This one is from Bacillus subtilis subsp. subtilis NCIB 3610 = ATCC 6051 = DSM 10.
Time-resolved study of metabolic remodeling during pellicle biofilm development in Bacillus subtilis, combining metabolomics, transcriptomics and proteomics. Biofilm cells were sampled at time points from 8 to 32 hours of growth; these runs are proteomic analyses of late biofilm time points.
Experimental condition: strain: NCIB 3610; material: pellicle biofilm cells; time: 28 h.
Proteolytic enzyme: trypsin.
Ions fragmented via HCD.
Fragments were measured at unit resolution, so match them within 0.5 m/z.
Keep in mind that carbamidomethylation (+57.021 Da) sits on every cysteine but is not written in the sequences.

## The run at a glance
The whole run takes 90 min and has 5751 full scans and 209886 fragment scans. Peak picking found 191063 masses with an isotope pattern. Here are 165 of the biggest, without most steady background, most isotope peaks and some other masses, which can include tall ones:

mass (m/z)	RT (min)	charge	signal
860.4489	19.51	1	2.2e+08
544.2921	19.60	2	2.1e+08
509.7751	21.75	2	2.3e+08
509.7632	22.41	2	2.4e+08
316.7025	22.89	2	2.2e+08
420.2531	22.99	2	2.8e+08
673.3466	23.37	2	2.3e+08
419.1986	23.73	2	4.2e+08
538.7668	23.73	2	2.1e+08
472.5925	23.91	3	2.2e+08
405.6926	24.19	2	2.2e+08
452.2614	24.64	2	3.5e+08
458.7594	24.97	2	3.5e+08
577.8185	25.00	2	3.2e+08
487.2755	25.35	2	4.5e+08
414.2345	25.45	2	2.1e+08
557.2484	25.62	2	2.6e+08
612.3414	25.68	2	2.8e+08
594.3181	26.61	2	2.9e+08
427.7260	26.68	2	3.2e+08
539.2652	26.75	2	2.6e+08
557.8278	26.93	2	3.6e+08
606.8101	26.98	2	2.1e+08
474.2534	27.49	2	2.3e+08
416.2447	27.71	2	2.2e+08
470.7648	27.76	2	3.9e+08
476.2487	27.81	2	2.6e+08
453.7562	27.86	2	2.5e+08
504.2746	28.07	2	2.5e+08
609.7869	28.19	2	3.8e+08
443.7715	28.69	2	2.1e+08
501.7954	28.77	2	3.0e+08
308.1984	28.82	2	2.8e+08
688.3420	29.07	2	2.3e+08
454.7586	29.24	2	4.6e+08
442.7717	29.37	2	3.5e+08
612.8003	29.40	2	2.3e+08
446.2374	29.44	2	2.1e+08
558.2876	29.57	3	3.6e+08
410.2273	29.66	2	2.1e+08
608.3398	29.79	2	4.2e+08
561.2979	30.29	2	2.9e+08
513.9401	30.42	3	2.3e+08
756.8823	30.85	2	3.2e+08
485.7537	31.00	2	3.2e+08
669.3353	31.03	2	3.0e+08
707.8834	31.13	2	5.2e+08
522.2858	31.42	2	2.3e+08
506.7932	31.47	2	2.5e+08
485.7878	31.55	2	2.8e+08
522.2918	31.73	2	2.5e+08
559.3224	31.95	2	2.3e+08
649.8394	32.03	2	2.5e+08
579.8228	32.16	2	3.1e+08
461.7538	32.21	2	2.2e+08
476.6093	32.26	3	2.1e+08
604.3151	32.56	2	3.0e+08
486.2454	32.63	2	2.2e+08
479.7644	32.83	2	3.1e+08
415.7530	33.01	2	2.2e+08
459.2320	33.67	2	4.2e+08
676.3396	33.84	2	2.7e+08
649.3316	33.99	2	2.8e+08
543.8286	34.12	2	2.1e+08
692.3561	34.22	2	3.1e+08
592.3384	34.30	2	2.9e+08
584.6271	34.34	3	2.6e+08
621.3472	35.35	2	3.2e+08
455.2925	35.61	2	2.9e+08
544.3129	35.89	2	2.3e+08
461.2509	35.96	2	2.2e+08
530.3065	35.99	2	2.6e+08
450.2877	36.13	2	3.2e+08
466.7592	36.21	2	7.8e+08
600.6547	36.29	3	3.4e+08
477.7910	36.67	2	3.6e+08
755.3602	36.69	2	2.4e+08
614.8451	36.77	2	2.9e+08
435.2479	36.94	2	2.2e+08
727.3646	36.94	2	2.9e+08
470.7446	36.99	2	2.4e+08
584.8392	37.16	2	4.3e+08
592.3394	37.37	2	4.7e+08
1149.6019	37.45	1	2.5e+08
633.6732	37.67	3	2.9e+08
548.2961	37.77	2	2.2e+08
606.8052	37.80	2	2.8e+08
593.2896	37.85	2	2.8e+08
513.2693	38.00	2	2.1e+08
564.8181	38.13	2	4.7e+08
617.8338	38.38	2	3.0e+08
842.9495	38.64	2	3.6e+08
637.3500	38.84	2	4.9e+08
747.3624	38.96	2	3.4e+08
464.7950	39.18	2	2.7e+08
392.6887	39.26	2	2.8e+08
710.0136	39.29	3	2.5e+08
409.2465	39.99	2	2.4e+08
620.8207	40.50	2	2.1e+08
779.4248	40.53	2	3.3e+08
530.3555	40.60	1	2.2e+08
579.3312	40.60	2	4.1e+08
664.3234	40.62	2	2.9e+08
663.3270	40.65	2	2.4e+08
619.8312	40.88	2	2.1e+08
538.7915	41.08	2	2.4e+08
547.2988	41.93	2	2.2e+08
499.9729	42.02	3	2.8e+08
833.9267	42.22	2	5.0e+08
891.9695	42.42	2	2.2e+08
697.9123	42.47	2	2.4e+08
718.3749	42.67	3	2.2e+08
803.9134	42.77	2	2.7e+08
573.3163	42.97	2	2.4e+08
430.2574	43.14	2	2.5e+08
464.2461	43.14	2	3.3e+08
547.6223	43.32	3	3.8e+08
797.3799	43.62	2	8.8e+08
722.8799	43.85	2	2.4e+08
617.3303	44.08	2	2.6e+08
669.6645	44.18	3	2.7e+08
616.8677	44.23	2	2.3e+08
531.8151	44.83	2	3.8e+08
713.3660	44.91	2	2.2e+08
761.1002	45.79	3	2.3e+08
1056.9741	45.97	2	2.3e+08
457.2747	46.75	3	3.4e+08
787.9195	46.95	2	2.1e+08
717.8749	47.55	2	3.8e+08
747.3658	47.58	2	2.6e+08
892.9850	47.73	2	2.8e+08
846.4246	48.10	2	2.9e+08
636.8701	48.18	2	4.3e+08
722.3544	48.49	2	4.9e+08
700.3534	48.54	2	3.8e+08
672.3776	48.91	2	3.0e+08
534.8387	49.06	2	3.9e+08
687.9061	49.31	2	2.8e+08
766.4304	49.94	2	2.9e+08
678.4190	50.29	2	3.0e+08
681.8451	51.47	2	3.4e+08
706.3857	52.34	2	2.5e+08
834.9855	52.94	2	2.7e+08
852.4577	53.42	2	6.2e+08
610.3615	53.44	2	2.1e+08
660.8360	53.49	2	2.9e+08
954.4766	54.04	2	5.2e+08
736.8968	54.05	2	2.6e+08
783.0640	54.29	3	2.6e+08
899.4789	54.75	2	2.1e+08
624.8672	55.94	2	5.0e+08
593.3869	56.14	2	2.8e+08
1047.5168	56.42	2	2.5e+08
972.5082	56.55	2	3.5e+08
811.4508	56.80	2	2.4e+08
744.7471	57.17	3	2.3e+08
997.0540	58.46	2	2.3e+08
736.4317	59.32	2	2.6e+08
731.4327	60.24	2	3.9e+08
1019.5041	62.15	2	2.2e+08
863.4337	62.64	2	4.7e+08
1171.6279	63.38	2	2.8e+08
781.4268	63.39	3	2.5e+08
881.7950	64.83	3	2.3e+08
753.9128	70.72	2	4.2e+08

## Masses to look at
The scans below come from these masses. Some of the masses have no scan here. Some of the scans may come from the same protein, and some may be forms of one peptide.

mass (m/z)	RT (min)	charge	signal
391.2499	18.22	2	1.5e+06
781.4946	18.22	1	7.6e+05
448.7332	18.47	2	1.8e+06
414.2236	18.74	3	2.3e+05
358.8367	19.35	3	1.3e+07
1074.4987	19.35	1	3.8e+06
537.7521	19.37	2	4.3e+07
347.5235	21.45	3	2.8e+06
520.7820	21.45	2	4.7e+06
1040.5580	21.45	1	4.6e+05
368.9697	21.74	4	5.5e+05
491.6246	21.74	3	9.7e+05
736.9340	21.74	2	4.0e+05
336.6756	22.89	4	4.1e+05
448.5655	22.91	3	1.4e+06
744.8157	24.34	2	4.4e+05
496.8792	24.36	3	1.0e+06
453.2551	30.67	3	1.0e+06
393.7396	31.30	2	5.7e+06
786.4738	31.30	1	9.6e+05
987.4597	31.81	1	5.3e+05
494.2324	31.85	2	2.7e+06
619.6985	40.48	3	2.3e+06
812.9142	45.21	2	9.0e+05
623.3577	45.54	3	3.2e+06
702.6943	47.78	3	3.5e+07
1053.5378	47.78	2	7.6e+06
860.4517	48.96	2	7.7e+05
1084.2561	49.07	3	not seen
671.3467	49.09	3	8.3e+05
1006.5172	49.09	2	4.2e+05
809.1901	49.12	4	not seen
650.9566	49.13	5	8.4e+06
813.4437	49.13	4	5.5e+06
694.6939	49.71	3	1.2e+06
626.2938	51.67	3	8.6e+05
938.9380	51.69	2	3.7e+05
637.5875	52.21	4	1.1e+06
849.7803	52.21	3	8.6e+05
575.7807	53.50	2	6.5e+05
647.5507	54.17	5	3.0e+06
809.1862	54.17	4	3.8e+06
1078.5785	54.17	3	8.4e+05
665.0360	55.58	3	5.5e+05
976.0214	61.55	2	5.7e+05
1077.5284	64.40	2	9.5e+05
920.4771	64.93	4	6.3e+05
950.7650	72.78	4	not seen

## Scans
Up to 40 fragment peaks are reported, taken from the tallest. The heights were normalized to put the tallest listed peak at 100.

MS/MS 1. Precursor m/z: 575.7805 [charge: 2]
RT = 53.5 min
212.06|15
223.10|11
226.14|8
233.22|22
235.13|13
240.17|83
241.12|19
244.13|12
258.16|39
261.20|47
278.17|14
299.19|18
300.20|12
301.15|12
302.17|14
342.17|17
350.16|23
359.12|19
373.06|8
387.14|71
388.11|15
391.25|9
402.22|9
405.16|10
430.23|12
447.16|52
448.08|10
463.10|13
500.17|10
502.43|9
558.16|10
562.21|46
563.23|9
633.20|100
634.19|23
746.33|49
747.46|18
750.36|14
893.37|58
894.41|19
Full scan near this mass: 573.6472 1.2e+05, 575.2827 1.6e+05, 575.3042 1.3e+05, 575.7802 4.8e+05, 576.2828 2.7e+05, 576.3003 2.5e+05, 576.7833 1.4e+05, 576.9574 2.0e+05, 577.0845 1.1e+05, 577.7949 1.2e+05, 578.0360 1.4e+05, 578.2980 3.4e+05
Explained peaks:
mz,ion
261.20,y2
447.16,y3
562.21,y4
633.20,y5
746.33,y6
893.37,y7
258.16,b2
405.16,b3
244.13,y2-NH3
387.14,b3-H2O
500.17,b4-H2O
448.08,y3 M+1
563.23,y4 M+1
634.19,y5 M+1
747.46,y6 M+1
894.41,y7 M+1
Hits: {"EQFLADWNK": "99%"}
Protein: Transaldolase (tal, P19669)

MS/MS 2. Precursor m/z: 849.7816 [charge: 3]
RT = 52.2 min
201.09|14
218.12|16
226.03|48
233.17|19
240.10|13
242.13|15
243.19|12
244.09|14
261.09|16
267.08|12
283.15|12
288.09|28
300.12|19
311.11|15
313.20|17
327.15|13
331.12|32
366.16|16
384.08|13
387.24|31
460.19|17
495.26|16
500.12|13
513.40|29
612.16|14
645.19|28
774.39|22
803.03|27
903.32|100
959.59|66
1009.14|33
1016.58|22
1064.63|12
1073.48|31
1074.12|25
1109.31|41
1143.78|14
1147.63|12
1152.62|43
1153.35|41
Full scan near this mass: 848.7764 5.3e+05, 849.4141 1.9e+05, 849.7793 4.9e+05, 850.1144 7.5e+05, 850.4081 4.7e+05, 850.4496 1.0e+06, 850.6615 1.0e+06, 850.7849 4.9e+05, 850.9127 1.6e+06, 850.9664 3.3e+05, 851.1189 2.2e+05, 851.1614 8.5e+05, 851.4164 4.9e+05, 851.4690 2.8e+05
Explained peaks:
mz,ion
218.12,y2
460.19,y4
645.19,y6
774.39,y7
1016.58,y9
1147.63,y10
803.03,y14^2
959.59,y17^2
1009.14,y18^2
1073.48,y19^2
1152.62,y21^2
244.09,b3
201.09,y2-NH3
313.20,y3-H2O
1064.63,y19-H2O^2
1143.78,y21-H2O^2
226.03,b3-H2O
384.08,b5-H2O
612.16,b7-H2O
331.12,b4 or y3
903.32,y8 or y16^2
1109.31,y20^2 or b21^2
Hits: {"GSVSAEVISLKAEEMIEEGKELAK": "99%"}
Protein: Transaldolase (tal, P19669)

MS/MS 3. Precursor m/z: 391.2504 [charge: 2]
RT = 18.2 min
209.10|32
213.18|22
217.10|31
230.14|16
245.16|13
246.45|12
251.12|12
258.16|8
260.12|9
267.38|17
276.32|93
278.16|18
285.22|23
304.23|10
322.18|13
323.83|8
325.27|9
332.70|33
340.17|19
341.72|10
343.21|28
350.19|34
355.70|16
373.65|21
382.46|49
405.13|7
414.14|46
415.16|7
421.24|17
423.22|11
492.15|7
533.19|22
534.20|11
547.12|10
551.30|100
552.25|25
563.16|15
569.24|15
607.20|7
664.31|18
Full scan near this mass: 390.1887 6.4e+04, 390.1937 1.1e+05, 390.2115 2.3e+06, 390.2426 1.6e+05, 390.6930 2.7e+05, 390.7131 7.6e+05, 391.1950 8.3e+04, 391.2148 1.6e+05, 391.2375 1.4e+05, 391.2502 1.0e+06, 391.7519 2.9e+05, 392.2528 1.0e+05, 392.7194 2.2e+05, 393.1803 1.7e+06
Explained peaks:
mz,ion
217.10,y4^2
569.24,y5
285.22,y5^2
341.72,y6^2
213.18,b2
350.19,b3
421.24,b4
230.14,y2-H2O
343.21,y3-H2O
322.18,a3
607.20,a6
382.46,prec-H2O^2
Hits: {"VIHALTK": "99%"}
Protein: Transaldolase (tal, P19669)

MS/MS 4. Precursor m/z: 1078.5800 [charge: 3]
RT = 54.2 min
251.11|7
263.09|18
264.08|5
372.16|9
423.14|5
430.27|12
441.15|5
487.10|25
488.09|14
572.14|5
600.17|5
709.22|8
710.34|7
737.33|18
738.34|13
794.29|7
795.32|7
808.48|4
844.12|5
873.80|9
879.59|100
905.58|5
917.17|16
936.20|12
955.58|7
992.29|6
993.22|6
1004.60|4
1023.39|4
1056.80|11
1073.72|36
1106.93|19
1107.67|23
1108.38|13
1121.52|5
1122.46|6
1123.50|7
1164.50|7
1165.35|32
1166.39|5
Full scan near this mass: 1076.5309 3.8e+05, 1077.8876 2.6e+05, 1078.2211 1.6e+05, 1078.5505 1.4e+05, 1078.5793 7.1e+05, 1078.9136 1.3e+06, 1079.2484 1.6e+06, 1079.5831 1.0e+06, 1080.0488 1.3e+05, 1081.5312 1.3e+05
Explained peaks:
mz,ion
430.27,y4
1121.52,y10
992.29,y18^2
1106.93,y20^2
372.16,b3
487.10,b4
600.17,b5
737.33,b6
794.29,b7
1123.50,b10
Hits: {"[Gln->pyro-Glu]-QIFDIHGLDTQIIAASIRHPQHVTEAALR": "90%"}
Protein: Transaldolase (tal, P19669)

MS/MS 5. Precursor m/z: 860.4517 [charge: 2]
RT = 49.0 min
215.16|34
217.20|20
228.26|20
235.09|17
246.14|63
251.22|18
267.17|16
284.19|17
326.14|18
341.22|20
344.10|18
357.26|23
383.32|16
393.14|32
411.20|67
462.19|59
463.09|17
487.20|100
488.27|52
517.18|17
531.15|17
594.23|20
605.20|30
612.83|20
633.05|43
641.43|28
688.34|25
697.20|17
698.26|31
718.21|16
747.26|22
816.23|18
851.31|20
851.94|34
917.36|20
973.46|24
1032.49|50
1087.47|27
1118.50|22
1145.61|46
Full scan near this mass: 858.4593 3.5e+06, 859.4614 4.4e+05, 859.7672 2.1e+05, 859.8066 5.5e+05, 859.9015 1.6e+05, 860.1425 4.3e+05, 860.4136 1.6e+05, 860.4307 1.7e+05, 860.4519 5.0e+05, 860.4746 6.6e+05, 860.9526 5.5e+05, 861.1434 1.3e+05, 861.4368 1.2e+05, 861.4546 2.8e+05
Explained peaks:
mz,ion
246.14,y2
462.19,y4
688.34,y6
973.46,y9
487.20,y9^2
1087.47,y10
612.83,y11^2
641.43,y12^2
698.26,y13^2
326.14,b3
747.26,b7
917.36,b9
1032.49,b10
1145.61,b11
605.20,a6
851.31,prec-H2O^2
463.09,y4 M+1
Hits: {"LD[Dehydrated]DIGHNGLDLISEVK": "45%", "LDD[Dehydrated]IGHNGLDLISEVK": "45%"}
The peaks do not settle the modification site.
Protein: Transaldolase (tal, P19669)

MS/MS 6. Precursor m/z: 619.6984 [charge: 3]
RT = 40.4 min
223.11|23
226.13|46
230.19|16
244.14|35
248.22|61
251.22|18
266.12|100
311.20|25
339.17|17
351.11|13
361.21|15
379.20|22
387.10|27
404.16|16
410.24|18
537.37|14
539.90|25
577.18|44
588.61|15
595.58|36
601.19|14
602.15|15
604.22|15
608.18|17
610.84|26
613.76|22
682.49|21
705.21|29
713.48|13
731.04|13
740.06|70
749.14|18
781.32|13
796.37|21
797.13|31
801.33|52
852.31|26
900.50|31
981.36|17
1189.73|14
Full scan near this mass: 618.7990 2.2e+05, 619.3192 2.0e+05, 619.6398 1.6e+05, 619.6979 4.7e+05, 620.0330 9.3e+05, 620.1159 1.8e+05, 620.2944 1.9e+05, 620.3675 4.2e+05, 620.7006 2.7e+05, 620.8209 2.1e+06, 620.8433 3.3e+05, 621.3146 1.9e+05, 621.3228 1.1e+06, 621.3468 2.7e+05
Explained peaks:
mz,ion
248.22,y2
361.21,y3
682.49,y6
781.32,y7
1189.73,y10
595.58,y10^2
740.06,y13^2
577.18,y15^3
900.50,y16^2
266.12,b3
379.20,b4
537.37,b6
588.61,b11^2
713.48,b13^2
749.14,b14^2
230.19,y2-H2O
731.04,y13-H2O^2
796.37,y14^2 or b15-H2O^2
613.76,prec-H2O^3
Hits: {"GAHIGTMPLK[Butyryl]VIHALTK": "85%"}
Protein: Transaldolase (tal, P19669)

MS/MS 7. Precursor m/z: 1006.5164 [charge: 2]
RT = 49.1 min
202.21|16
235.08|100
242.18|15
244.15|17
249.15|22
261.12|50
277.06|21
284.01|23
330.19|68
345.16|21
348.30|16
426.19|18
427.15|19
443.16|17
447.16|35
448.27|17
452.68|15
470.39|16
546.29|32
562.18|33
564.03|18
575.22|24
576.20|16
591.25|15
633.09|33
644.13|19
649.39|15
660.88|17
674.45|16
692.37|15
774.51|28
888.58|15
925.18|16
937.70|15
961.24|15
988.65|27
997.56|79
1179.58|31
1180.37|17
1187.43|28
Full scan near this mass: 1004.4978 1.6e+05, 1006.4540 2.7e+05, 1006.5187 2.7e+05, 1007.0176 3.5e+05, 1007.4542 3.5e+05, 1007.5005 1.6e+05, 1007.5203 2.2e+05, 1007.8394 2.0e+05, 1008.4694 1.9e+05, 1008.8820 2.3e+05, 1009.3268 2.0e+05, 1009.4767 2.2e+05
Relative to scan 1, the neutral mass is about 861.47 Da heavier. Recurring here: scan 1's y2, y3, y4 and y5.
Explained peaks:
mz,ion
261.12,y2
447.16,y3
562.18,y4
633.09,y5
660.88,y11^2
235.08,b2
692.37,b6
244.15,y2-NH3
330.19,b3-H2O
546.29,b5-H2O
997.56,prec-H2O^2
Hits: {"HPLTDKGIEQFLADWNK": "99%"}
Protein: Transaldolase (tal, P19669)

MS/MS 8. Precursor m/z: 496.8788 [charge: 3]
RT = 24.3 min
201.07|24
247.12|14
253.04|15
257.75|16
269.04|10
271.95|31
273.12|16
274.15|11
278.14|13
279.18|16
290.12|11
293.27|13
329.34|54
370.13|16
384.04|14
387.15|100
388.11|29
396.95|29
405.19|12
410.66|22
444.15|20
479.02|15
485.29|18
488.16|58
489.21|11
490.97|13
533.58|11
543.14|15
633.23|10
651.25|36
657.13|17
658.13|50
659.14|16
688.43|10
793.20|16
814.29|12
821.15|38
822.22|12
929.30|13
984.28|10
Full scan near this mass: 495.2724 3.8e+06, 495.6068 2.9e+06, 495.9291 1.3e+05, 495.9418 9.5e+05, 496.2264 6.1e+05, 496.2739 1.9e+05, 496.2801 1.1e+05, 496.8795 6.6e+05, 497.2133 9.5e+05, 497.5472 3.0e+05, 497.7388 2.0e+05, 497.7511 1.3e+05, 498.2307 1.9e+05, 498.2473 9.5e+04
Explained peaks:
mz,ion
290.12,y2
387.15,y3
488.16,y4
651.25,y5
814.29,y6
929.30,y7
533.58,y8^2
658.13,b10^2
370.13,y3-NH3
405.19,b3-H2O
329.34,b5-H2O^2
410.66,b6-H2O^2
490.97,prec-H2O^3
388.11,y3 M+1
489.21,y4 M+1
Hits: {"QYMHDYYTPDR": "99%"}
Protein: Uncharacterized zinc protease YmxG (ymxG, Q04805)

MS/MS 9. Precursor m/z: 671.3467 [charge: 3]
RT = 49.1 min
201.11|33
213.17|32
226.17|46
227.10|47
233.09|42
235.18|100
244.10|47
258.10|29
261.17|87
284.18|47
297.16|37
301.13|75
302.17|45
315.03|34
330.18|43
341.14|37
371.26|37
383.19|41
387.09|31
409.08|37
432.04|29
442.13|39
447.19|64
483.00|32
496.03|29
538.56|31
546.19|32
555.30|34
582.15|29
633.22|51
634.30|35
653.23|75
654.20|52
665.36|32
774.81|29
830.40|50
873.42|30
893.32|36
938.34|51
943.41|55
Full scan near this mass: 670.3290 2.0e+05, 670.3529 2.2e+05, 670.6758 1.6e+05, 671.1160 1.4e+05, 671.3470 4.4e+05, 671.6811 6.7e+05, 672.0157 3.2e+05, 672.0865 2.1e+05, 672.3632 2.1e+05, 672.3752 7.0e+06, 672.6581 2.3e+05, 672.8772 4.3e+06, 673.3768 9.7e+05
The same neutral mass as scan 7, in a different charge state and at about the same time. The peaks in common include scan 7's b2, y2, y3 and y5.
Explained peaks:
mz,ion
261.17,y2
447.19,y3
633.22,y5
893.32,y7
938.34,y16^2
235.18,b2
432.04,b8^2
496.03,b9^2
774.81,b14-NH3^2 or b14-H2O^2
665.36,prec-H2O^3
Hits: {"HPLTDKGIEQFLADWNK": "99%"}
Protein: Transaldolase (tal, P19669)

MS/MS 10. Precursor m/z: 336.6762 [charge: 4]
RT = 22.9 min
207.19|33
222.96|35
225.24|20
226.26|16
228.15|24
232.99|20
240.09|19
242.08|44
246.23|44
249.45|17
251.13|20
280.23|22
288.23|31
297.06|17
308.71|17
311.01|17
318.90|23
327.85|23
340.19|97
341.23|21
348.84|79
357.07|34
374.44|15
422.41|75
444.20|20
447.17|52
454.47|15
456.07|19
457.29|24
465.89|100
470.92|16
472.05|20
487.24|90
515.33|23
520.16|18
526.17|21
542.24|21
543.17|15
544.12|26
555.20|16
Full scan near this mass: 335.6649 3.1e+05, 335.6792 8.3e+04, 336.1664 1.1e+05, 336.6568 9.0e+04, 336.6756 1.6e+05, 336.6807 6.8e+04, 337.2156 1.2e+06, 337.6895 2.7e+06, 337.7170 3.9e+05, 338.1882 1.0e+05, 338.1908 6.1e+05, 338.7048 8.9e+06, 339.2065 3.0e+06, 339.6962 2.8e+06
Explained peaks:
mz,ion
288.23,y2
444.20,y3
348.84,y5^2
422.41,y6^2
465.89,y7^2
515.33,y8^2
251.13,b5^2
Hits: {"EANVSFHDRLR": "99%"}
Protein: Transaldolase (tal, P19669)

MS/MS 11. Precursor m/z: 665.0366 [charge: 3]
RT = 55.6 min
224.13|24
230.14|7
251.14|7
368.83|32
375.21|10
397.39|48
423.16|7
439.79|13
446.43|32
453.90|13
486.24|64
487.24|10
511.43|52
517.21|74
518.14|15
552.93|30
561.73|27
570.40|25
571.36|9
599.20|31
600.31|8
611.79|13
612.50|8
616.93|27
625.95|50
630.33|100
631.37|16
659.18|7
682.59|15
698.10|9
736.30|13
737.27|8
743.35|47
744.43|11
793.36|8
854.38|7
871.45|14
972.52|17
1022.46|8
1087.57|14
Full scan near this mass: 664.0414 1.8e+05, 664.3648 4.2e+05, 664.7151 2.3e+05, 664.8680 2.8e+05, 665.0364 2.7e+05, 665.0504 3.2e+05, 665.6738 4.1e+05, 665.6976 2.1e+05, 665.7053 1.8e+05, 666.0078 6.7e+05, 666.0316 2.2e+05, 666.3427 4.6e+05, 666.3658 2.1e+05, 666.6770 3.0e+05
Explained peaks:
mz,ion
375.21,y3
517.21,y5
630.33,y6
743.35,y7
871.45,y8
972.52,y9
1087.57,y10
698.10,y13^2
486.24,b4
599.20,b5
736.30,b6
368.83,b6^2
793.36,b7
397.39,b7^2
453.90,b8^2
511.43,b9^2
561.73,b10^2
625.95,b11^2
682.59,b12^2
854.38,y8-NH3
552.93,b10-H2O^2
224.13,b2-H2O or y4^2
659.18,prec-H2O^3
487.24,b4 M+1
518.14,y5 M+1
600.31,b5 M+1
631.37,y6 M+1
737.27,b6 M+1
744.43,y7 M+1
Hits: {"QIFD[Dehydrated]IHGLDTQIIAASIR": "75%"}
Protein: Transaldolase (tal, P19669), if the peptide is right

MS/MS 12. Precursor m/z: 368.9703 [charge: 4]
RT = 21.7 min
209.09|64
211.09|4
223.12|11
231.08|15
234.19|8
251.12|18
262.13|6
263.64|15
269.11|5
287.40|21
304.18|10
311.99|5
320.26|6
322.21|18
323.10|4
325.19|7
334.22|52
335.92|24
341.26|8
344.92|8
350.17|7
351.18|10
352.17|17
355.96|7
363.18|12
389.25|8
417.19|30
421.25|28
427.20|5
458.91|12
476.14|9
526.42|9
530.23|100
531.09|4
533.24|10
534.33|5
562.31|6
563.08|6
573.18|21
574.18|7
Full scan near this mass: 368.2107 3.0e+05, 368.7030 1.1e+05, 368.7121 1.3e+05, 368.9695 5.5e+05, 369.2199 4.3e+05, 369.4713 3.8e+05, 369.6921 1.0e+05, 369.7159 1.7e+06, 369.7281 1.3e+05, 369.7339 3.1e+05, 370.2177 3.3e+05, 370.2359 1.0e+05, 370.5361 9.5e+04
Compared with scan 3, this peptide measures about 691.37 Da heavier. Recurring here: scan 3's b3 and b4. Shifted by that mass, divided by the ion's charge: that scan's y4^2 to 562.31 (y10^2 here).
Explained peaks:
mz,ion
262.13,y2
363.18,y3
476.14,y4
573.18,y5
287.40,y5^2
562.31,y10^2
350.17,b3
421.25,b4
322.21,a3
574.18,y5 M+1
Hits: {"VIHALTKHPLTDK": "99%"}
Protein: Transaldolase (tal, P19669)

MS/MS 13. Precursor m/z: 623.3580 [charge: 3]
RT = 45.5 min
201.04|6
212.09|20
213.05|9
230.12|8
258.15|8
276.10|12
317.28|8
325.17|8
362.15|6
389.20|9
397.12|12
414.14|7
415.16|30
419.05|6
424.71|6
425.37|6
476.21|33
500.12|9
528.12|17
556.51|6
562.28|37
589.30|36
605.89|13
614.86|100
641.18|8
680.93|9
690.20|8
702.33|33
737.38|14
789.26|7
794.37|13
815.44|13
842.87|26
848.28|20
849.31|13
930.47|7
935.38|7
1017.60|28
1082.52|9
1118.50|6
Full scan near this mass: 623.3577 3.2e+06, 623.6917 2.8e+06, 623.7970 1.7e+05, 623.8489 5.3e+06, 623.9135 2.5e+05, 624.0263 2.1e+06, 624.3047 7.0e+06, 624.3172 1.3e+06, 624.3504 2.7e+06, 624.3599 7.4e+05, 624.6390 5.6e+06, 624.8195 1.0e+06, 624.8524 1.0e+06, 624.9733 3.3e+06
Explained peaks: no ion series assigned
Hits: no confident match

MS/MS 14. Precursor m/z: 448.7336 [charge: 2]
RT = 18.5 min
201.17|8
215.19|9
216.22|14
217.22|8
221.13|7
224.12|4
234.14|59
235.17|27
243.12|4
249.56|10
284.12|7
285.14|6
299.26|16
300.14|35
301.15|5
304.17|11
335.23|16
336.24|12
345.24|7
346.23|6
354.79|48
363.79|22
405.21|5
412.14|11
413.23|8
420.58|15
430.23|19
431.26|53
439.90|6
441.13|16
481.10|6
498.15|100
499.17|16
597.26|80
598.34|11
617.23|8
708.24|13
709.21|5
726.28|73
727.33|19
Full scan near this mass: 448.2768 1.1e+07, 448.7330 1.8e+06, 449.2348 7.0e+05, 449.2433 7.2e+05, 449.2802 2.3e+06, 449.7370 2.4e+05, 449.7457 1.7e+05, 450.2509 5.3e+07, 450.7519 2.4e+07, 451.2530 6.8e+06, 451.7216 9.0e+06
Explained peaks:
mz,ion
304.17,y2
441.13,y3
498.15,y4
249.56,y4^2
597.26,y5
299.26,y5^2
726.28,y6
363.79,y6^2
300.14,b3
481.10,y4-NH3
354.79,y6-H2O^2
439.90,prec-H2O^2
499.17,y4 M+1
598.34,y5 M+1
727.33,y6 M+1
Hits: {"GLEVGHER": "99%"}
Protein: Uncharacterized zinc protease YmxG (ymxG, Q04805)

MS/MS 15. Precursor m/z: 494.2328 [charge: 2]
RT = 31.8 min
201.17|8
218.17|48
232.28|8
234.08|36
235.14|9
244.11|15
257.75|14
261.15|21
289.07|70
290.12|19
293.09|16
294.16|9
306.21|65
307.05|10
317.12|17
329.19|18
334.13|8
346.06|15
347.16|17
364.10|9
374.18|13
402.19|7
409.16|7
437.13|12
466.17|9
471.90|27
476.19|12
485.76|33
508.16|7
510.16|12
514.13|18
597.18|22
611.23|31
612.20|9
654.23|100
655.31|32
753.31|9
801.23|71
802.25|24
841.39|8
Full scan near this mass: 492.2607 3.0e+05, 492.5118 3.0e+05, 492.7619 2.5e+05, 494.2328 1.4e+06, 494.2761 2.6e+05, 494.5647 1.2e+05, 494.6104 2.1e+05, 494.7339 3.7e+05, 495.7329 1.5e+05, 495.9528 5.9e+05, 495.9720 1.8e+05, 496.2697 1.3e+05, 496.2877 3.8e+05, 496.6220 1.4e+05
Explained peaks:
mz,ion
218.17,y2
347.16,y3
510.16,y4
597.18,y5
654.23,y6
801.23,y7
334.13,b2
841.39,b7
201.17,y2-NH3
329.19,y3-H2O
306.21,a2
655.31,y6 M+1
802.25,y7 M+1
Hits: {"WFGSYEAK": "99%"}
Protein: Uncharacterized zinc protease YmxG (ymxG, Q04805)

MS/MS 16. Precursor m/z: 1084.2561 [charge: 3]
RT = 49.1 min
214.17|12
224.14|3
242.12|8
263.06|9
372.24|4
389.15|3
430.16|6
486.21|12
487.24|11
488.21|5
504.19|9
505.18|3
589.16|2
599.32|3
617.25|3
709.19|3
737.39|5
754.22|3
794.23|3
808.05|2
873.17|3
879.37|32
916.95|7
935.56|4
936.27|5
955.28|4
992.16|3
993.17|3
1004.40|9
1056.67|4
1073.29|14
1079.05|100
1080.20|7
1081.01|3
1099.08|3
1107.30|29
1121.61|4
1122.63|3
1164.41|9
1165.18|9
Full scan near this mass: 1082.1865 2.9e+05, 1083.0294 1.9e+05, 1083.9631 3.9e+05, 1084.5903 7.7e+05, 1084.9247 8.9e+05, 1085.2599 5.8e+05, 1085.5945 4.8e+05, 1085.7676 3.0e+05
Compared with scan 4, this peptide measures about 17.03 Da heavier. Recurring here: that scan's y4, y10 and y18^2. Shifted by that mass: scan 4's b3 to 389.15, b4 to 504.19, b5 to 617.25, b6 to 754.22.
Explained peaks:
mz,ion
430.16,y4
1121.61,y10
808.05,y14^2
879.37,y16^2
935.56,y17^2
992.16,y18^2
1164.41,y21^2
242.12,b2
389.15,b3
504.19,b4
617.25,b5
754.22,b6
224.14,b2-H2O
372.24,b3-NH3
486.21,b4-H2O
599.32,b5-H2O
214.17,a2
1079.05,prec-NH3^3
505.18,b4 M+1
Hits: {"QIFDIHGLDTQIIAASIRHPQHVTEAALR": "90%"}
Protein: Transaldolase (tal, P19669)

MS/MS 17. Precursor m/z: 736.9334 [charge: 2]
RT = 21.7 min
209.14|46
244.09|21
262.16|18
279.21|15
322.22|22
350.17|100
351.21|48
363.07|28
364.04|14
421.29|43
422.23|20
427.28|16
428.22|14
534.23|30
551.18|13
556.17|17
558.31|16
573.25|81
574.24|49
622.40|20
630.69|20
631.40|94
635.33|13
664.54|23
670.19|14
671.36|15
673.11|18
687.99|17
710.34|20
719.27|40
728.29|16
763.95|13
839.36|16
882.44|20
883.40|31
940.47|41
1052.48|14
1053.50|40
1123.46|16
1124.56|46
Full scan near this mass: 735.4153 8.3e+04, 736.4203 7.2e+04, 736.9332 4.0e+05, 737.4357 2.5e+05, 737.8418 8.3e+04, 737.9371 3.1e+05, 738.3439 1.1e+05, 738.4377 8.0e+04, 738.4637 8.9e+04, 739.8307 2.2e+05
The same neutral mass as scan 12, at another charge and at about the same time. The peaks in common include that scan's b3, b4, y2, y3 and y5.
Explained peaks:
mz,ion
262.16,y2
363.07,y3
573.25,y5
710.34,y6
1052.48,y9
1123.46,y10
630.69,y11^2
350.17,b3
421.29,b4
534.23,b5
635.33,b6
244.09,y2-H2O
882.44,b8-H2O
322.22,a3
556.17,y5-NH3 or b10^2
Hits: {"VIHALTKHPLTDK": "99%"}
Protein: Transaldolase (tal, P19669)

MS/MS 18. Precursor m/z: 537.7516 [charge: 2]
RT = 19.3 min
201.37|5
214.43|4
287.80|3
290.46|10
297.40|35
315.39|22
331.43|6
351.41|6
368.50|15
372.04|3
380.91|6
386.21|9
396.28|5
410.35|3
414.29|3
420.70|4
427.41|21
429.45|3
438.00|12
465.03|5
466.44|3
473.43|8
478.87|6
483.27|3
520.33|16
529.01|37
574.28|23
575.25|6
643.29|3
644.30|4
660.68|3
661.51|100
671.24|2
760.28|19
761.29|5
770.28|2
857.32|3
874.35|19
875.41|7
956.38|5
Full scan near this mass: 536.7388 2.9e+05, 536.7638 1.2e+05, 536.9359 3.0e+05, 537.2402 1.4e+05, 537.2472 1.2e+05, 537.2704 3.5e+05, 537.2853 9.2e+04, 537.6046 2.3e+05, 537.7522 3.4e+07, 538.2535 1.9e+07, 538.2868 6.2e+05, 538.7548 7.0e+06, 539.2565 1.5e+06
Compared with scan 10, this peptide measures about 269.19 Da lighter. Shifted by that mass, divided by the ion's charge: that scan's y6^2 to 287.80 (y4^2 here), y7^2 to 331.43 (y5^2 here), y8^2 to 380.91 (y6^2 here).
Explained peaks:
mz,ion
290.46,y2
427.41,y3
574.28,y4
287.80,y4^2
661.51,y5
331.43,y5^2
760.28,y6
380.91,y6^2
874.35,y7
438.00,y7^2
201.37,b2
315.39,b3
414.29,b4
410.35,y3-NH3
297.40,b3-H2O
396.28,b4-H2O
483.27,b5-H2O
529.01,prec-H2O^2
575.25,y4 M+1
761.29,y6 M+1
875.41,y7 M+1
Hits: {"EANVSFHDR": "99%"}
Protein: Transaldolase (tal, P19669)

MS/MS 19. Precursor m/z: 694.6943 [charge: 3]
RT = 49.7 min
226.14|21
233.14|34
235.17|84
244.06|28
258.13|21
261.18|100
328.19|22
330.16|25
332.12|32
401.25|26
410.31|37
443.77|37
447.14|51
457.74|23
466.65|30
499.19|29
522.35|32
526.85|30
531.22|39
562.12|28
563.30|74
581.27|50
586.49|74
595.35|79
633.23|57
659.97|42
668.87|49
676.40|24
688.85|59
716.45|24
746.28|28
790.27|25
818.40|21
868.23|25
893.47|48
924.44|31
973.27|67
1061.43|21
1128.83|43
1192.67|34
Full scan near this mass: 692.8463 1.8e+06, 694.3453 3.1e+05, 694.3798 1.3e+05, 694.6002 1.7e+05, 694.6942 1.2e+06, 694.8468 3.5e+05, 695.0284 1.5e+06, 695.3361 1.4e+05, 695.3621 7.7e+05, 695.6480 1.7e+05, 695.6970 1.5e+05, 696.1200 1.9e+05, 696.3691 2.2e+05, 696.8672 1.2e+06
Explained peaks:
mz,ion
261.18,y2
447.14,y3
562.12,y4
633.23,y5
746.28,y6
893.47,y7
868.23,y14^2
924.44,y15^2
973.27,y16^2
235.17,b2
410.31,b7^2
466.65,b8^2
1061.43,b9
531.22,b9^2
595.35,b10^2
668.87,b11^2
818.40,b14^2
244.06,y2-NH3
330.16,b3-H2O
401.25,b7-H2O^2
457.74,b8-H2O^2
522.35,b9-H2O^2
586.49,b10-H2O^2
659.97,b11-H2O^2
716.45,b12-H2O^2
688.85,prec-H2O^3
Hits: {"HPLTDK[Butyryl]GIEQFLADWNK": "40%"}
Protein: Transaldolase (tal, P19669), if the peptide is right

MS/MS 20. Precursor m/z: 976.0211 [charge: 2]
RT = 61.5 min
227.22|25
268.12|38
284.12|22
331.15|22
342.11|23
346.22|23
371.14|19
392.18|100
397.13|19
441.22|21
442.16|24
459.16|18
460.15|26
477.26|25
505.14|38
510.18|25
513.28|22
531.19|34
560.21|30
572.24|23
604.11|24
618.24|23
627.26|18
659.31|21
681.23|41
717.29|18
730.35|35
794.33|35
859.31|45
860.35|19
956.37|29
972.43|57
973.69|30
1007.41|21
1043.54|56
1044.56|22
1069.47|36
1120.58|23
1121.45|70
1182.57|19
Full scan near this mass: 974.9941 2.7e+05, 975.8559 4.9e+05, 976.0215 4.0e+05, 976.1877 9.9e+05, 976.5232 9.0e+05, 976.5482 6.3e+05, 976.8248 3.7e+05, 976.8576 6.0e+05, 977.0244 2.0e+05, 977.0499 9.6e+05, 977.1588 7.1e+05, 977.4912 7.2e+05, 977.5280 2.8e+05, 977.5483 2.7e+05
Explained peaks:
mz,ion
681.23,y7
794.33,y8
1007.41,y10
1121.45,y11
392.18,b3
505.14,b4
618.24,b5
717.29,b6
331.15,y3-H2O
477.26,a4
Hits: {"IYDLIVLNNVLGGSMSSR": "90%"}
Protein: Uncharacterized zinc protease YmxG (ymxG, Q04805)

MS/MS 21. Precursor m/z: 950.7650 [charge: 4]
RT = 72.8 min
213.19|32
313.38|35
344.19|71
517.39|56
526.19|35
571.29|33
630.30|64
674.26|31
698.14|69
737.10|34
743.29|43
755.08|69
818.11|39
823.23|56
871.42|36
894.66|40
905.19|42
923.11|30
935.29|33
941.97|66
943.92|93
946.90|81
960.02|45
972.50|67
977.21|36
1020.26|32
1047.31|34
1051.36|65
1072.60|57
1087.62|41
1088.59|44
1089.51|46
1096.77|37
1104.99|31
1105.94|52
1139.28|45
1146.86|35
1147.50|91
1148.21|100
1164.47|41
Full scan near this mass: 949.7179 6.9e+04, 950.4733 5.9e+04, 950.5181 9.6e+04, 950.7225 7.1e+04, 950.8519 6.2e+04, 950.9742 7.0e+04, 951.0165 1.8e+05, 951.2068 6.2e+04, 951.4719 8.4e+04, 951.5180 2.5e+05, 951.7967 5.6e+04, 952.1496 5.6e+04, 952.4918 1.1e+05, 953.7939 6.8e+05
Explained peaks:
mz,ion
517.39,y5
630.30,y6
743.29,y7
871.42,y8
972.50,y9
1087.62,y10
941.97,y17^2
1104.99,y19^2
344.19,b3
935.29,b9
1089.51,b19^2
1147.50,b20^2
Hits: {"LDDIGHNGLDLISEVK[Butyryl]QIFDIHGLDTQIIAASIR": "30%"}
Protein: Transaldolase (tal, P19669), if the peptide is right

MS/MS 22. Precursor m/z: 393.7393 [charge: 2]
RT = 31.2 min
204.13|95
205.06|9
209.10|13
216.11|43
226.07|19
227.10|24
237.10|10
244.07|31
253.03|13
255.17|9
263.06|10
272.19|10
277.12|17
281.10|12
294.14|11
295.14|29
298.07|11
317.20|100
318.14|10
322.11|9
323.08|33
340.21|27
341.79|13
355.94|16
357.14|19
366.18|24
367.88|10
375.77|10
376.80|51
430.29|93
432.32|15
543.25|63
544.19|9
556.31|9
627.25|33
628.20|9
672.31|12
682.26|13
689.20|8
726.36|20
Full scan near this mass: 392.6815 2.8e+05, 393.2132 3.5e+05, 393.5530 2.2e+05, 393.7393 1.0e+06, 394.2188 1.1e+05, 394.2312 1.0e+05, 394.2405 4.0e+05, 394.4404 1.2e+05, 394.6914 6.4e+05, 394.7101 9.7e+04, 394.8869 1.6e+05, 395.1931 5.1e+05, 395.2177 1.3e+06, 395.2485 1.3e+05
Explained peaks:
mz,ion
204.13,y2
317.20,y3
430.29,y4
543.25,y5
272.19,y5^2
672.31,y6
244.07,b2
357.14,b3
226.07,b2-H2O
227.10,b2-NH3
340.21,b3-NH3
216.11,a2
544.19,y5 M+1
Hits: {"NELLLGK": "99%"}
Protein: Uncharacterized zinc protease YmxG (ymxG, Q04805)

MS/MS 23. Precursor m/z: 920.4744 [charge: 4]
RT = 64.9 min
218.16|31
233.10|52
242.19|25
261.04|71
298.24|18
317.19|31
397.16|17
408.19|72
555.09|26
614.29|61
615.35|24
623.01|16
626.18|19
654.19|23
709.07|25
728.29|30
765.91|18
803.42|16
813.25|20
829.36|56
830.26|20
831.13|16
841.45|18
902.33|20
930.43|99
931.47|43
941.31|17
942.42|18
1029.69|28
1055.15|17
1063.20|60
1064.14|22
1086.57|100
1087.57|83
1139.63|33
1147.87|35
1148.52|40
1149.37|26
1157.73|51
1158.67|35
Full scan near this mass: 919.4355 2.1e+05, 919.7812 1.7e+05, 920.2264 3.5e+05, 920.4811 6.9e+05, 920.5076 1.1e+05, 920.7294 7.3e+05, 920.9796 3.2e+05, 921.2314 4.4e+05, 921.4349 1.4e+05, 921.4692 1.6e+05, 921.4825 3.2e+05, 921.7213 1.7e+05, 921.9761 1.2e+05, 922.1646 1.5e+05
Explained peaks:
mz,ion
218.16,y2
317.19,y3
614.29,y6
728.29,y7
829.36,y8
930.43,y9
1029.69,y10
1086.57,y11
1157.73,y12
261.04,b2
408.19,b3
555.09,b4
654.19,b5
941.31,b8
841.45,b14^2
1063.20,b18^2
1148.52,b20^2
233.10,a2
626.18,a5
1139.63,b20-H2O^2 or y12-H2O
615.35,y6 M+1
830.26,y8 M+1
931.47,y9 M+1
1087.57,y11 M+1
1158.67,y12 M+1
Hits: {"M[Oxidation]LFFVDTANIDEIREAN[Deamidated]ELGILAGVTTNPSLVAK": "35%", "M[Oxidation]LFFVDTAN[Deamidated]IDEIREANELGILAGVTTNPSLVAK": "20%", "M[Oxidation]LFFVDTANIDEIR[Deamidated]EANELGILAGVTTNPSLVAK": "15%", "M[Oxidation]LFFVDTANIDEIREANELGILAGVTTNPSLVAK isolated at M+1": "10%"}
Protein: Transaldolase (tal, P19669)

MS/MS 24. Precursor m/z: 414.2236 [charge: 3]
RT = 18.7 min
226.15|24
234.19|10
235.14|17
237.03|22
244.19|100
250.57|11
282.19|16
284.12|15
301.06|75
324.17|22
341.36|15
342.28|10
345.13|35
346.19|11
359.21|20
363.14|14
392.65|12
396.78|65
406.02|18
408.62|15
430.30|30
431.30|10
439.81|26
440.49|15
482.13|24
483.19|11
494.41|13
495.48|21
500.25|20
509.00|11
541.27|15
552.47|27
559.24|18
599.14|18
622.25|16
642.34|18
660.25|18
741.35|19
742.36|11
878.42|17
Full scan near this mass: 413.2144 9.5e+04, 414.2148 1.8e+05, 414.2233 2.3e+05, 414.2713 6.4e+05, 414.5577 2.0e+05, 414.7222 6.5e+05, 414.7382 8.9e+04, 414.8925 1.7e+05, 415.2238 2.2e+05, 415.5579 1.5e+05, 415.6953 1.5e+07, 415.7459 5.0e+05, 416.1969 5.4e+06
Explained peaks:
mz,ion
359.21,y3
430.30,y4
559.24,y5
642.34,y6
741.35,y7
878.42,y8
439.81,y8^2
552.47,y10^2
235.14,b2
363.14,b3
500.25,b4
250.57,b4^2
345.13,b3-H2O
431.30,y4 M+1
742.36,y7 M+1
Hits: {"HPQHVT[Dehydrated]EAALR": "80%", "HPQHVTE[Dehydrated]AALR": "10%"}
The peaks do not settle the modification site.
Protein: Transaldolase (tal, P19669)

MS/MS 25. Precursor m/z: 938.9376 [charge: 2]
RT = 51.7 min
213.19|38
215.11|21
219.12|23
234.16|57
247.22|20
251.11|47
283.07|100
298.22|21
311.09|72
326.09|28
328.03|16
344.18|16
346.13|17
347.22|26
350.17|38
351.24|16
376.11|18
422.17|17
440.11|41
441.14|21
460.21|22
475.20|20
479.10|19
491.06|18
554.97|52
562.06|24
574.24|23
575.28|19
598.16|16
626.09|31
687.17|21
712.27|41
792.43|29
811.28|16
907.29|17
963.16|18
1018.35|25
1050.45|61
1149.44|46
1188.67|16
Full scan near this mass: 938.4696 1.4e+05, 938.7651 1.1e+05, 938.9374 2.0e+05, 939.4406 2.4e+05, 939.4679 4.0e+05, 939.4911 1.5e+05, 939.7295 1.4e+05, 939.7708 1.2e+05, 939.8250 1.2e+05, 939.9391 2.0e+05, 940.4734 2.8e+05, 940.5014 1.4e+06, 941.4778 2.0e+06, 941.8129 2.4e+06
Explained peaks:
mz,ion
234.16,y2
347.22,y3
460.21,y4
712.27,y6
811.28,y7
311.09,b2
440.11,b3
554.97,b4
626.09,b5
422.17,b3-H2O
283.07,a2
598.16,a5
Hits: {"M[Oxidation]YEDAPDDIVHDLLSK": "99%"}
Protein: Uncharacterized zinc protease YmxG (ymxG, Q04805)

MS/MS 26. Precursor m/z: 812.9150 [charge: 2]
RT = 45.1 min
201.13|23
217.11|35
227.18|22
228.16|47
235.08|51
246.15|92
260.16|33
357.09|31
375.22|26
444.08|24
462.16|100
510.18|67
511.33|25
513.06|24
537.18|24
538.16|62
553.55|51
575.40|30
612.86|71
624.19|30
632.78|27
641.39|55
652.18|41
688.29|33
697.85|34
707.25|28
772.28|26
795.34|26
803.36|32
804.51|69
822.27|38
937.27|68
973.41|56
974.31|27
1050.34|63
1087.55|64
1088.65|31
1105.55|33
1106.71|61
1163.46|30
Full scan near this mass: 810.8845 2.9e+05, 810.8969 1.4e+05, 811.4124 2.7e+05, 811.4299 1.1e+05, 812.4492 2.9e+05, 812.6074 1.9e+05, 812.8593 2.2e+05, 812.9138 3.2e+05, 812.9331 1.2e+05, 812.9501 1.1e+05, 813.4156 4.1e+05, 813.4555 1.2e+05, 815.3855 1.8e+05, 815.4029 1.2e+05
Explained peaks:
mz,ion
246.15,y2
375.22,y3
462.16,y4
575.40,y5
688.29,y6
803.36,y7
973.41,y9
1087.55,y10
612.86,y11^2
641.39,y12^2
697.85,y13^2
538.16,b5
652.18,b6
822.27,b8
937.27,b9
1050.34,b10
1163.46,b11
228.16,y2-H2O
444.08,y4-H2O
510.18,a5
624.19,a6
632.78,y12-H2O^2 or y12-NH3^2
974.31,y9 M+1
1088.65,y10 M+1
Hits: {"DDIGHNGLDLISEVK": "99%"}
Protein: Transaldolase (tal, P19669)

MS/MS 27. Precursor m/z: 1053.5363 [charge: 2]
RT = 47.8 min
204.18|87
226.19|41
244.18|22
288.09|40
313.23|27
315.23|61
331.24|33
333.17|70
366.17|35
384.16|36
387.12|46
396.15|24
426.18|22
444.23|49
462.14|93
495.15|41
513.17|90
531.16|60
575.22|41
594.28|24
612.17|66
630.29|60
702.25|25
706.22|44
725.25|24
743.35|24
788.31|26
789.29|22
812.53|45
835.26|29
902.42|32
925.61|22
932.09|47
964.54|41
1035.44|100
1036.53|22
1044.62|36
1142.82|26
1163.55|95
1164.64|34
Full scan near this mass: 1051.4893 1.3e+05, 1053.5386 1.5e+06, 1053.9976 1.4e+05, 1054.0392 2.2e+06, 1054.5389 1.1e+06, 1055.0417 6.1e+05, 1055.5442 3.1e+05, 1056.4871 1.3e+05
Compared with scan 2, the neutral mass is about 441.26 Da lighter. Recurring here: scan 2's b3. Shifted by that mass, divided by the ion's charge: scan 2's y6 to 204.18 (y2 here), y7 to 333.17 (y3 here), y9 to 575.22 (y5 here), y10 to 706.22 (y6 here), y18^2 to 788.31 (y14^2 here).
Explained peaks:
mz,ion
204.18,y2
333.17,y3
462.14,y4
575.22,y5
706.22,y6
835.26,y7
964.54,y8
1035.44,y9
1163.55,y10
788.31,y14^2
932.09,y17^2
244.18,b3
331.24,b4
531.16,b6
630.29,b7
743.35,b8
1142.82,b12
226.19,b3-H2O
313.23,b4-H2O
384.16,b5-H2O
513.17,b6-H2O
725.25,b8-H2O
812.53,b9-H2O
925.61,b10-H2O
1044.62,prec-H2O^2
1036.53,y9 M+1
1164.64,y10 M+1
Hits: {"GSVSAEVISLKAEEMIEEGK": "99%"}
Protein: Transaldolase (tal, P19669)

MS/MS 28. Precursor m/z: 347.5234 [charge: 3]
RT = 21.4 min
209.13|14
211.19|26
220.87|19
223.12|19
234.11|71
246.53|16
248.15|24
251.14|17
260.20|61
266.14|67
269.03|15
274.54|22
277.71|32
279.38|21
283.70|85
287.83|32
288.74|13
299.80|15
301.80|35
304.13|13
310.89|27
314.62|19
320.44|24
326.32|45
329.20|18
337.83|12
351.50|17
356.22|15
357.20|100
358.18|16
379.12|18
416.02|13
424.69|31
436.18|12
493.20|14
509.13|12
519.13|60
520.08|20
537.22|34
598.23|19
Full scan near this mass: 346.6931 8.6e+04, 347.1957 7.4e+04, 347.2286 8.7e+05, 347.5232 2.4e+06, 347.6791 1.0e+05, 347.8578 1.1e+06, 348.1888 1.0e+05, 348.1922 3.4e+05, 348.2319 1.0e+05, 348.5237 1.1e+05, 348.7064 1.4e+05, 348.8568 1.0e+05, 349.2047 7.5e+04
Compared with scan 6, the neutral mass is about 816.53 Da lighter. Shared peaks include that scan's b3, b4 and b6.
Explained peaks:
mz,ion
260.20,y2
357.20,y3
266.14,b3
379.12,b4
436.18,b5
537.22,b6
269.03,b6^2
358.18,y3 M+1
Hits: {"GAHIGTM[Oxidation]PLK": "99%"}
Protein: Transaldolase (tal, P19669)

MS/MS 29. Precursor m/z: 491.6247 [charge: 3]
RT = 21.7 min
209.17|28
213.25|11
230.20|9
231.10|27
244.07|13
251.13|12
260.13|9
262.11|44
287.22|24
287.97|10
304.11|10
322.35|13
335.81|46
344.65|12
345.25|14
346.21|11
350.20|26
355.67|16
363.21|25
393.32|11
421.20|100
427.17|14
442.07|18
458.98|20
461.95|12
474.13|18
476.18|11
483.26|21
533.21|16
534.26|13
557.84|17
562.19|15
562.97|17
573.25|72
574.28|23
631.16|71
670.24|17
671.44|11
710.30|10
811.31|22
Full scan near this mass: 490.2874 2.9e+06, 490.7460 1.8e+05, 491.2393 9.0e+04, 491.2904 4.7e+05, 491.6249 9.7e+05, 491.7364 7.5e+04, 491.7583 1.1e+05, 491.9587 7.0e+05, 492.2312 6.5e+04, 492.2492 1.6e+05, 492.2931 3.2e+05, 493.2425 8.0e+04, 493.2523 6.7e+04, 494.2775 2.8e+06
The same neutral mass as scan 17, in a different charge state and at about the same time. The peaks in common include that scan's b3, b4, y2, y3, y5, y6 and y11^2.
Explained peaks:
mz,ion
262.11,y2
363.21,y3
476.18,y4
573.25,y5
287.22,y5^2
710.30,y6
355.67,y6^2
631.16,y11^2
213.25,b2
350.20,b3
421.20,b4
244.07,y2-H2O
574.28,y5 M+1
Hits: {"VIHALTKHPLTDK": "99%"}
Protein: Transaldolase (tal, P19669)

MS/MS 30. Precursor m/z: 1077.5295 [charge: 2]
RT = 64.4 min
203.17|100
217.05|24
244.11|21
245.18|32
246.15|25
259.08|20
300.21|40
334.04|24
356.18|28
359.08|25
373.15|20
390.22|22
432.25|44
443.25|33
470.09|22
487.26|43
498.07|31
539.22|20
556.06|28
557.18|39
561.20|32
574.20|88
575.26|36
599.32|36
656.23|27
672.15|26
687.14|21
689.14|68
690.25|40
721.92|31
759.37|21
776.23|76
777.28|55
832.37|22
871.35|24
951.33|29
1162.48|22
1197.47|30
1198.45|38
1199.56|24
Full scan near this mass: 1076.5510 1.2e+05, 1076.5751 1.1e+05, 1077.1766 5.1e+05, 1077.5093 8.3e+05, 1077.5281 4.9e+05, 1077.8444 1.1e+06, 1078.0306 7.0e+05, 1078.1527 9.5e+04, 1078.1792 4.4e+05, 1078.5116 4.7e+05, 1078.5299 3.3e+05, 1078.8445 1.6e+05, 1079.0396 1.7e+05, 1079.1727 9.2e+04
Explained peaks:
mz,ion
203.17,y2
334.04,y3
689.14,y7
776.23,y8
672.15,y7-NH3
871.35,y9-H2O
951.33,b8-NH3
Hits: {"QLFTEDYALALISPSGNMPS": "60%"}
Protein: Uncharacterized zinc protease YmxG (ymxG, Q04805), if the peptide is right

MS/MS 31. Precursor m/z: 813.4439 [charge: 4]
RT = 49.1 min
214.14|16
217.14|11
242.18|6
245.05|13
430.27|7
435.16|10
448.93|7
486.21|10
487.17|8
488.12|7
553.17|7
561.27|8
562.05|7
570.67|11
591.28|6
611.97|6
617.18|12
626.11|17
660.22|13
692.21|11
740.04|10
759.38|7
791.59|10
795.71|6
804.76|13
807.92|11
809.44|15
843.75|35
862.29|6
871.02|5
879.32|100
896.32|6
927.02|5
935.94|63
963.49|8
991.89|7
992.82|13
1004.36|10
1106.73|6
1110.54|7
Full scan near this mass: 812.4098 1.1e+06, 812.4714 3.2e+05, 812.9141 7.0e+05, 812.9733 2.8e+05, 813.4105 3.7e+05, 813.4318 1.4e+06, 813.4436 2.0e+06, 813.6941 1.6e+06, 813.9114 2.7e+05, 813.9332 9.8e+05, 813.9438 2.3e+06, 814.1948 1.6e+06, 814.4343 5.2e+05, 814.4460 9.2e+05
Same neutral mass as scan 16, at another charge and at about the same time. The peaks in common include that scan's b2, b5, y4, y14^2, y17^2 and y18^2.
Explained peaks:
mz,ion
430.27,y4
660.22,y6
759.38,y7
896.32,y8
448.93,y8^2
561.27,y10^2
807.92,y14^2
843.75,y15^2
935.94,y17^2
991.89,y18^2
1106.73,y20^2
242.18,b2
617.18,b5
570.67,b10^2
862.29,b16^2
486.21,b4-H2O
214.14,a2
Hits: {"QIFDIHGLDTQIIAASIRHPQHVTEAALR": "99%"}
Protein: Transaldolase (tal, P19669)

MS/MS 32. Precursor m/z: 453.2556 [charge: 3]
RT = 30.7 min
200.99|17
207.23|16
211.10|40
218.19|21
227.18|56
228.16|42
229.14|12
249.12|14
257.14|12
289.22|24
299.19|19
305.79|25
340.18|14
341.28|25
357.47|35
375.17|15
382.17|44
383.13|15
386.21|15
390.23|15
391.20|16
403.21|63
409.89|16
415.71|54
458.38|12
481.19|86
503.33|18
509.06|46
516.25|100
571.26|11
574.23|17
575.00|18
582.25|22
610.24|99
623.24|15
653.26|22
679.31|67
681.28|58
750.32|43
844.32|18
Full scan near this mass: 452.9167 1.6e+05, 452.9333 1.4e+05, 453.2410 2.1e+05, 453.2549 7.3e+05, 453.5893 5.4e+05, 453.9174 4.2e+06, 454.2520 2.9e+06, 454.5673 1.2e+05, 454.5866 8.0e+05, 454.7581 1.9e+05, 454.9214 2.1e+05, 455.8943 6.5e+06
Explained peaks: no ion series assigned
Hits: none found

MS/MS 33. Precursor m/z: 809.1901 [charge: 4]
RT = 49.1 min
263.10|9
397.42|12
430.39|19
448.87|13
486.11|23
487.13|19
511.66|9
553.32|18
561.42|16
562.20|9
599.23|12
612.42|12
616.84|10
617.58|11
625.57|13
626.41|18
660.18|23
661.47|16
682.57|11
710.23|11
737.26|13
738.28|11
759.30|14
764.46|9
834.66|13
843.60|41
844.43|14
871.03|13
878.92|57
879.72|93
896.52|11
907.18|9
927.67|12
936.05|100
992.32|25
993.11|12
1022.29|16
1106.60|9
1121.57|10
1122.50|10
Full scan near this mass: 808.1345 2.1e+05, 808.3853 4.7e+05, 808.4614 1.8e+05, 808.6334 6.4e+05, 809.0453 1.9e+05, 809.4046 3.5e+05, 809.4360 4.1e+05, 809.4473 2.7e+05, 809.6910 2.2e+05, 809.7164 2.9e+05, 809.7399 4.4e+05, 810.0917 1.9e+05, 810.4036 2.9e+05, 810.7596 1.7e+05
Same neutral mass as scan 4, in a different charge state, but 5 min earlier. The peaks in common include that scan's b6, y4, y10, y18^2 and y20^2.
Explained peaks:
mz,ion
430.39,y4
660.18,y6
759.30,y7
896.52,y8
448.87,y8^2
1121.57,y10
561.42,y10^2
764.46,y13^2
843.60,y15^2
992.32,y18^2
1106.60,y20^2
737.26,b6
907.18,b8
1022.29,b9
511.66,b9^2
626.41,b11^2
878.92,y16^2 or y24^3
Hits: {"[Gln->pyro-Glu]-QIFDIHGLDTQIIAASIRHPQHVTEAALR": "99%"}
Protein: Transaldolase (tal, P19669)

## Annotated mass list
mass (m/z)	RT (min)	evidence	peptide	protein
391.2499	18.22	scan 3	VIHALTK	tal
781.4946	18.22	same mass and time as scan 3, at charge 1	VIHALTK	tal
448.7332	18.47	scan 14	GLEVGHER	ymxG
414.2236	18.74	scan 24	HPQHVT[Dehydrated]EAALR (site uncertain)	tal
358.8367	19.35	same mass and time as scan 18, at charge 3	EANVSFHDR	tal
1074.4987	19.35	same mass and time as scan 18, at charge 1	EANVSFHDR	tal
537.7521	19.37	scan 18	EANVSFHDR	tal
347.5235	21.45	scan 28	GAHIGTM[Oxidation]PLK	tal
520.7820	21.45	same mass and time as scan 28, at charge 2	GAHIGTM[Oxidation]PLK	tal
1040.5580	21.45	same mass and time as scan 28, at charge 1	GAHIGTM[Oxidation]PLK	tal
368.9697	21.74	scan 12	VIHALTKHPLTDK	tal
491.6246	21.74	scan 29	VIHALTKHPLTDK	tal
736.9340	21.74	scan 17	VIHALTKHPLTDK	tal
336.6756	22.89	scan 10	EANVSFHDRLR	tal
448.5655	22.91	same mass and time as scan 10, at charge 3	EANVSFHDRLR	tal
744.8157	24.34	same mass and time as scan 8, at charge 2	QYMHDYYTPDR	ymxG
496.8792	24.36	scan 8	QYMHDYYTPDR	ymxG
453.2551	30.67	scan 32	no label	-
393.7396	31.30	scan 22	NELLLGK	ymxG
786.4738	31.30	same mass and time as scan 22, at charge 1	NELLLGK	ymxG
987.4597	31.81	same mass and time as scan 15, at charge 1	WFGSYEAK	ymxG
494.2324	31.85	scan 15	WFGSYEAK	ymxG
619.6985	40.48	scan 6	GAHIGTMPLK[Butyryl]VIHALTK	tal
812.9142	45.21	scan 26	DDIGHNGLDLISEVK	tal
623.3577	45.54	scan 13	no label	-
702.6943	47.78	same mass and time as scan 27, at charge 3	GSVSAEVISLKAEEMIEEGK	tal
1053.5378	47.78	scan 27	GSVSAEVISLKAEEMIEEGK	tal
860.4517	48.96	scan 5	LD[Dehydrated]DIGHNGLDLISEVK (site uncertain)	tal
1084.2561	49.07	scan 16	QIFDIHGLDTQIIAASIRHPQHVTEAALR	tal
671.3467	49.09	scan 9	HPLTDKGIEQFLADWNK	tal
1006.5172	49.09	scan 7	HPLTDKGIEQFLADWNK	tal
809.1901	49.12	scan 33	[Gln->pyro-Glu]-QIFDIHGLDTQIIAASIRHPQHVTEAALR	tal
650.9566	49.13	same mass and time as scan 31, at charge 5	QIFDIHGLDTQIIAASIRHPQHVTEAALR	tal
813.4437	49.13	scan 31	QIFDIHGLDTQIIAASIRHPQHVTEAALR	tal
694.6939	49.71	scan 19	HPLTDK[Butyryl]GIEQFLADWNK (only a guess)	tal, if the peptide is right
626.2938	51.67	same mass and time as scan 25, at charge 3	M[Oxidation]YEDAPDDIVHDLLSK	ymxG
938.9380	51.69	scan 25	M[Oxidation]YEDAPDDIVHDLLSK	ymxG
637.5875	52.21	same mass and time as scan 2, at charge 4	GSVSAEVISLKAEEMIEEGKELAK	tal
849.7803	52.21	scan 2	GSVSAEVISLKAEEMIEEGKELAK	tal
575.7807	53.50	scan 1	EQFLADWNK	tal
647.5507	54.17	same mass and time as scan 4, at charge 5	[Gln->pyro-Glu]-QIFDIHGLDTQIIAASIRHPQHVTEAALR	tal
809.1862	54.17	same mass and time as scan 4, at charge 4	[Gln->pyro-Glu]-QIFDIHGLDTQIIAASIRHPQHVTEAALR	tal
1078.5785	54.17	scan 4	[Gln->pyro-Glu]-QIFDIHGLDTQIIAASIRHPQHVTEAALR	tal
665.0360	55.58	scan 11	QIFD[Dehydrated]IHGLDTQIIAASIR (uncertain)	tal, if the peptide is right
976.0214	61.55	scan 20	IYDLIVLNNVLGGSMSSR	ymxG
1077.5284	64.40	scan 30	QLFTEDYALALISPSGNMPS (uncertain)	ymxG, if the peptide is right
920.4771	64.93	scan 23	M[Oxidation]LFFVDTANIDEIREAN[Deamidated]ELGILAGVTTNPSLVAK (modification uncertain)	tal
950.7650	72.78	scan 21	LDDIGHNGLDLISEVK[Butyryl]QIFDIHGLDTQIIAASIR (only a guess)	tal, if the peptide is right

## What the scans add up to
- Scans 1, 2, 3, 4, 5, 6, 7, 9, 10, 12, 16, 17, 18, 23, 24, 26, 27, 28, 29, 31 and 33: 15 peptides of Transaldolase (tal, P19669). These scans cover residues 1-45, 53-76 and 134-212 of its 212 residues. Scans 11, 19 and 21 may belong here too.
- Scans 8, 14, 15, 20, 22 and 25: 6 peptides of Uncharacterized zinc protease YmxG (ymxG, Q04805). These scans cover residues 129-144, 173-183, 203-210, 243-268 and 359-365 of its 409 residues. Scan 30 may belong here too.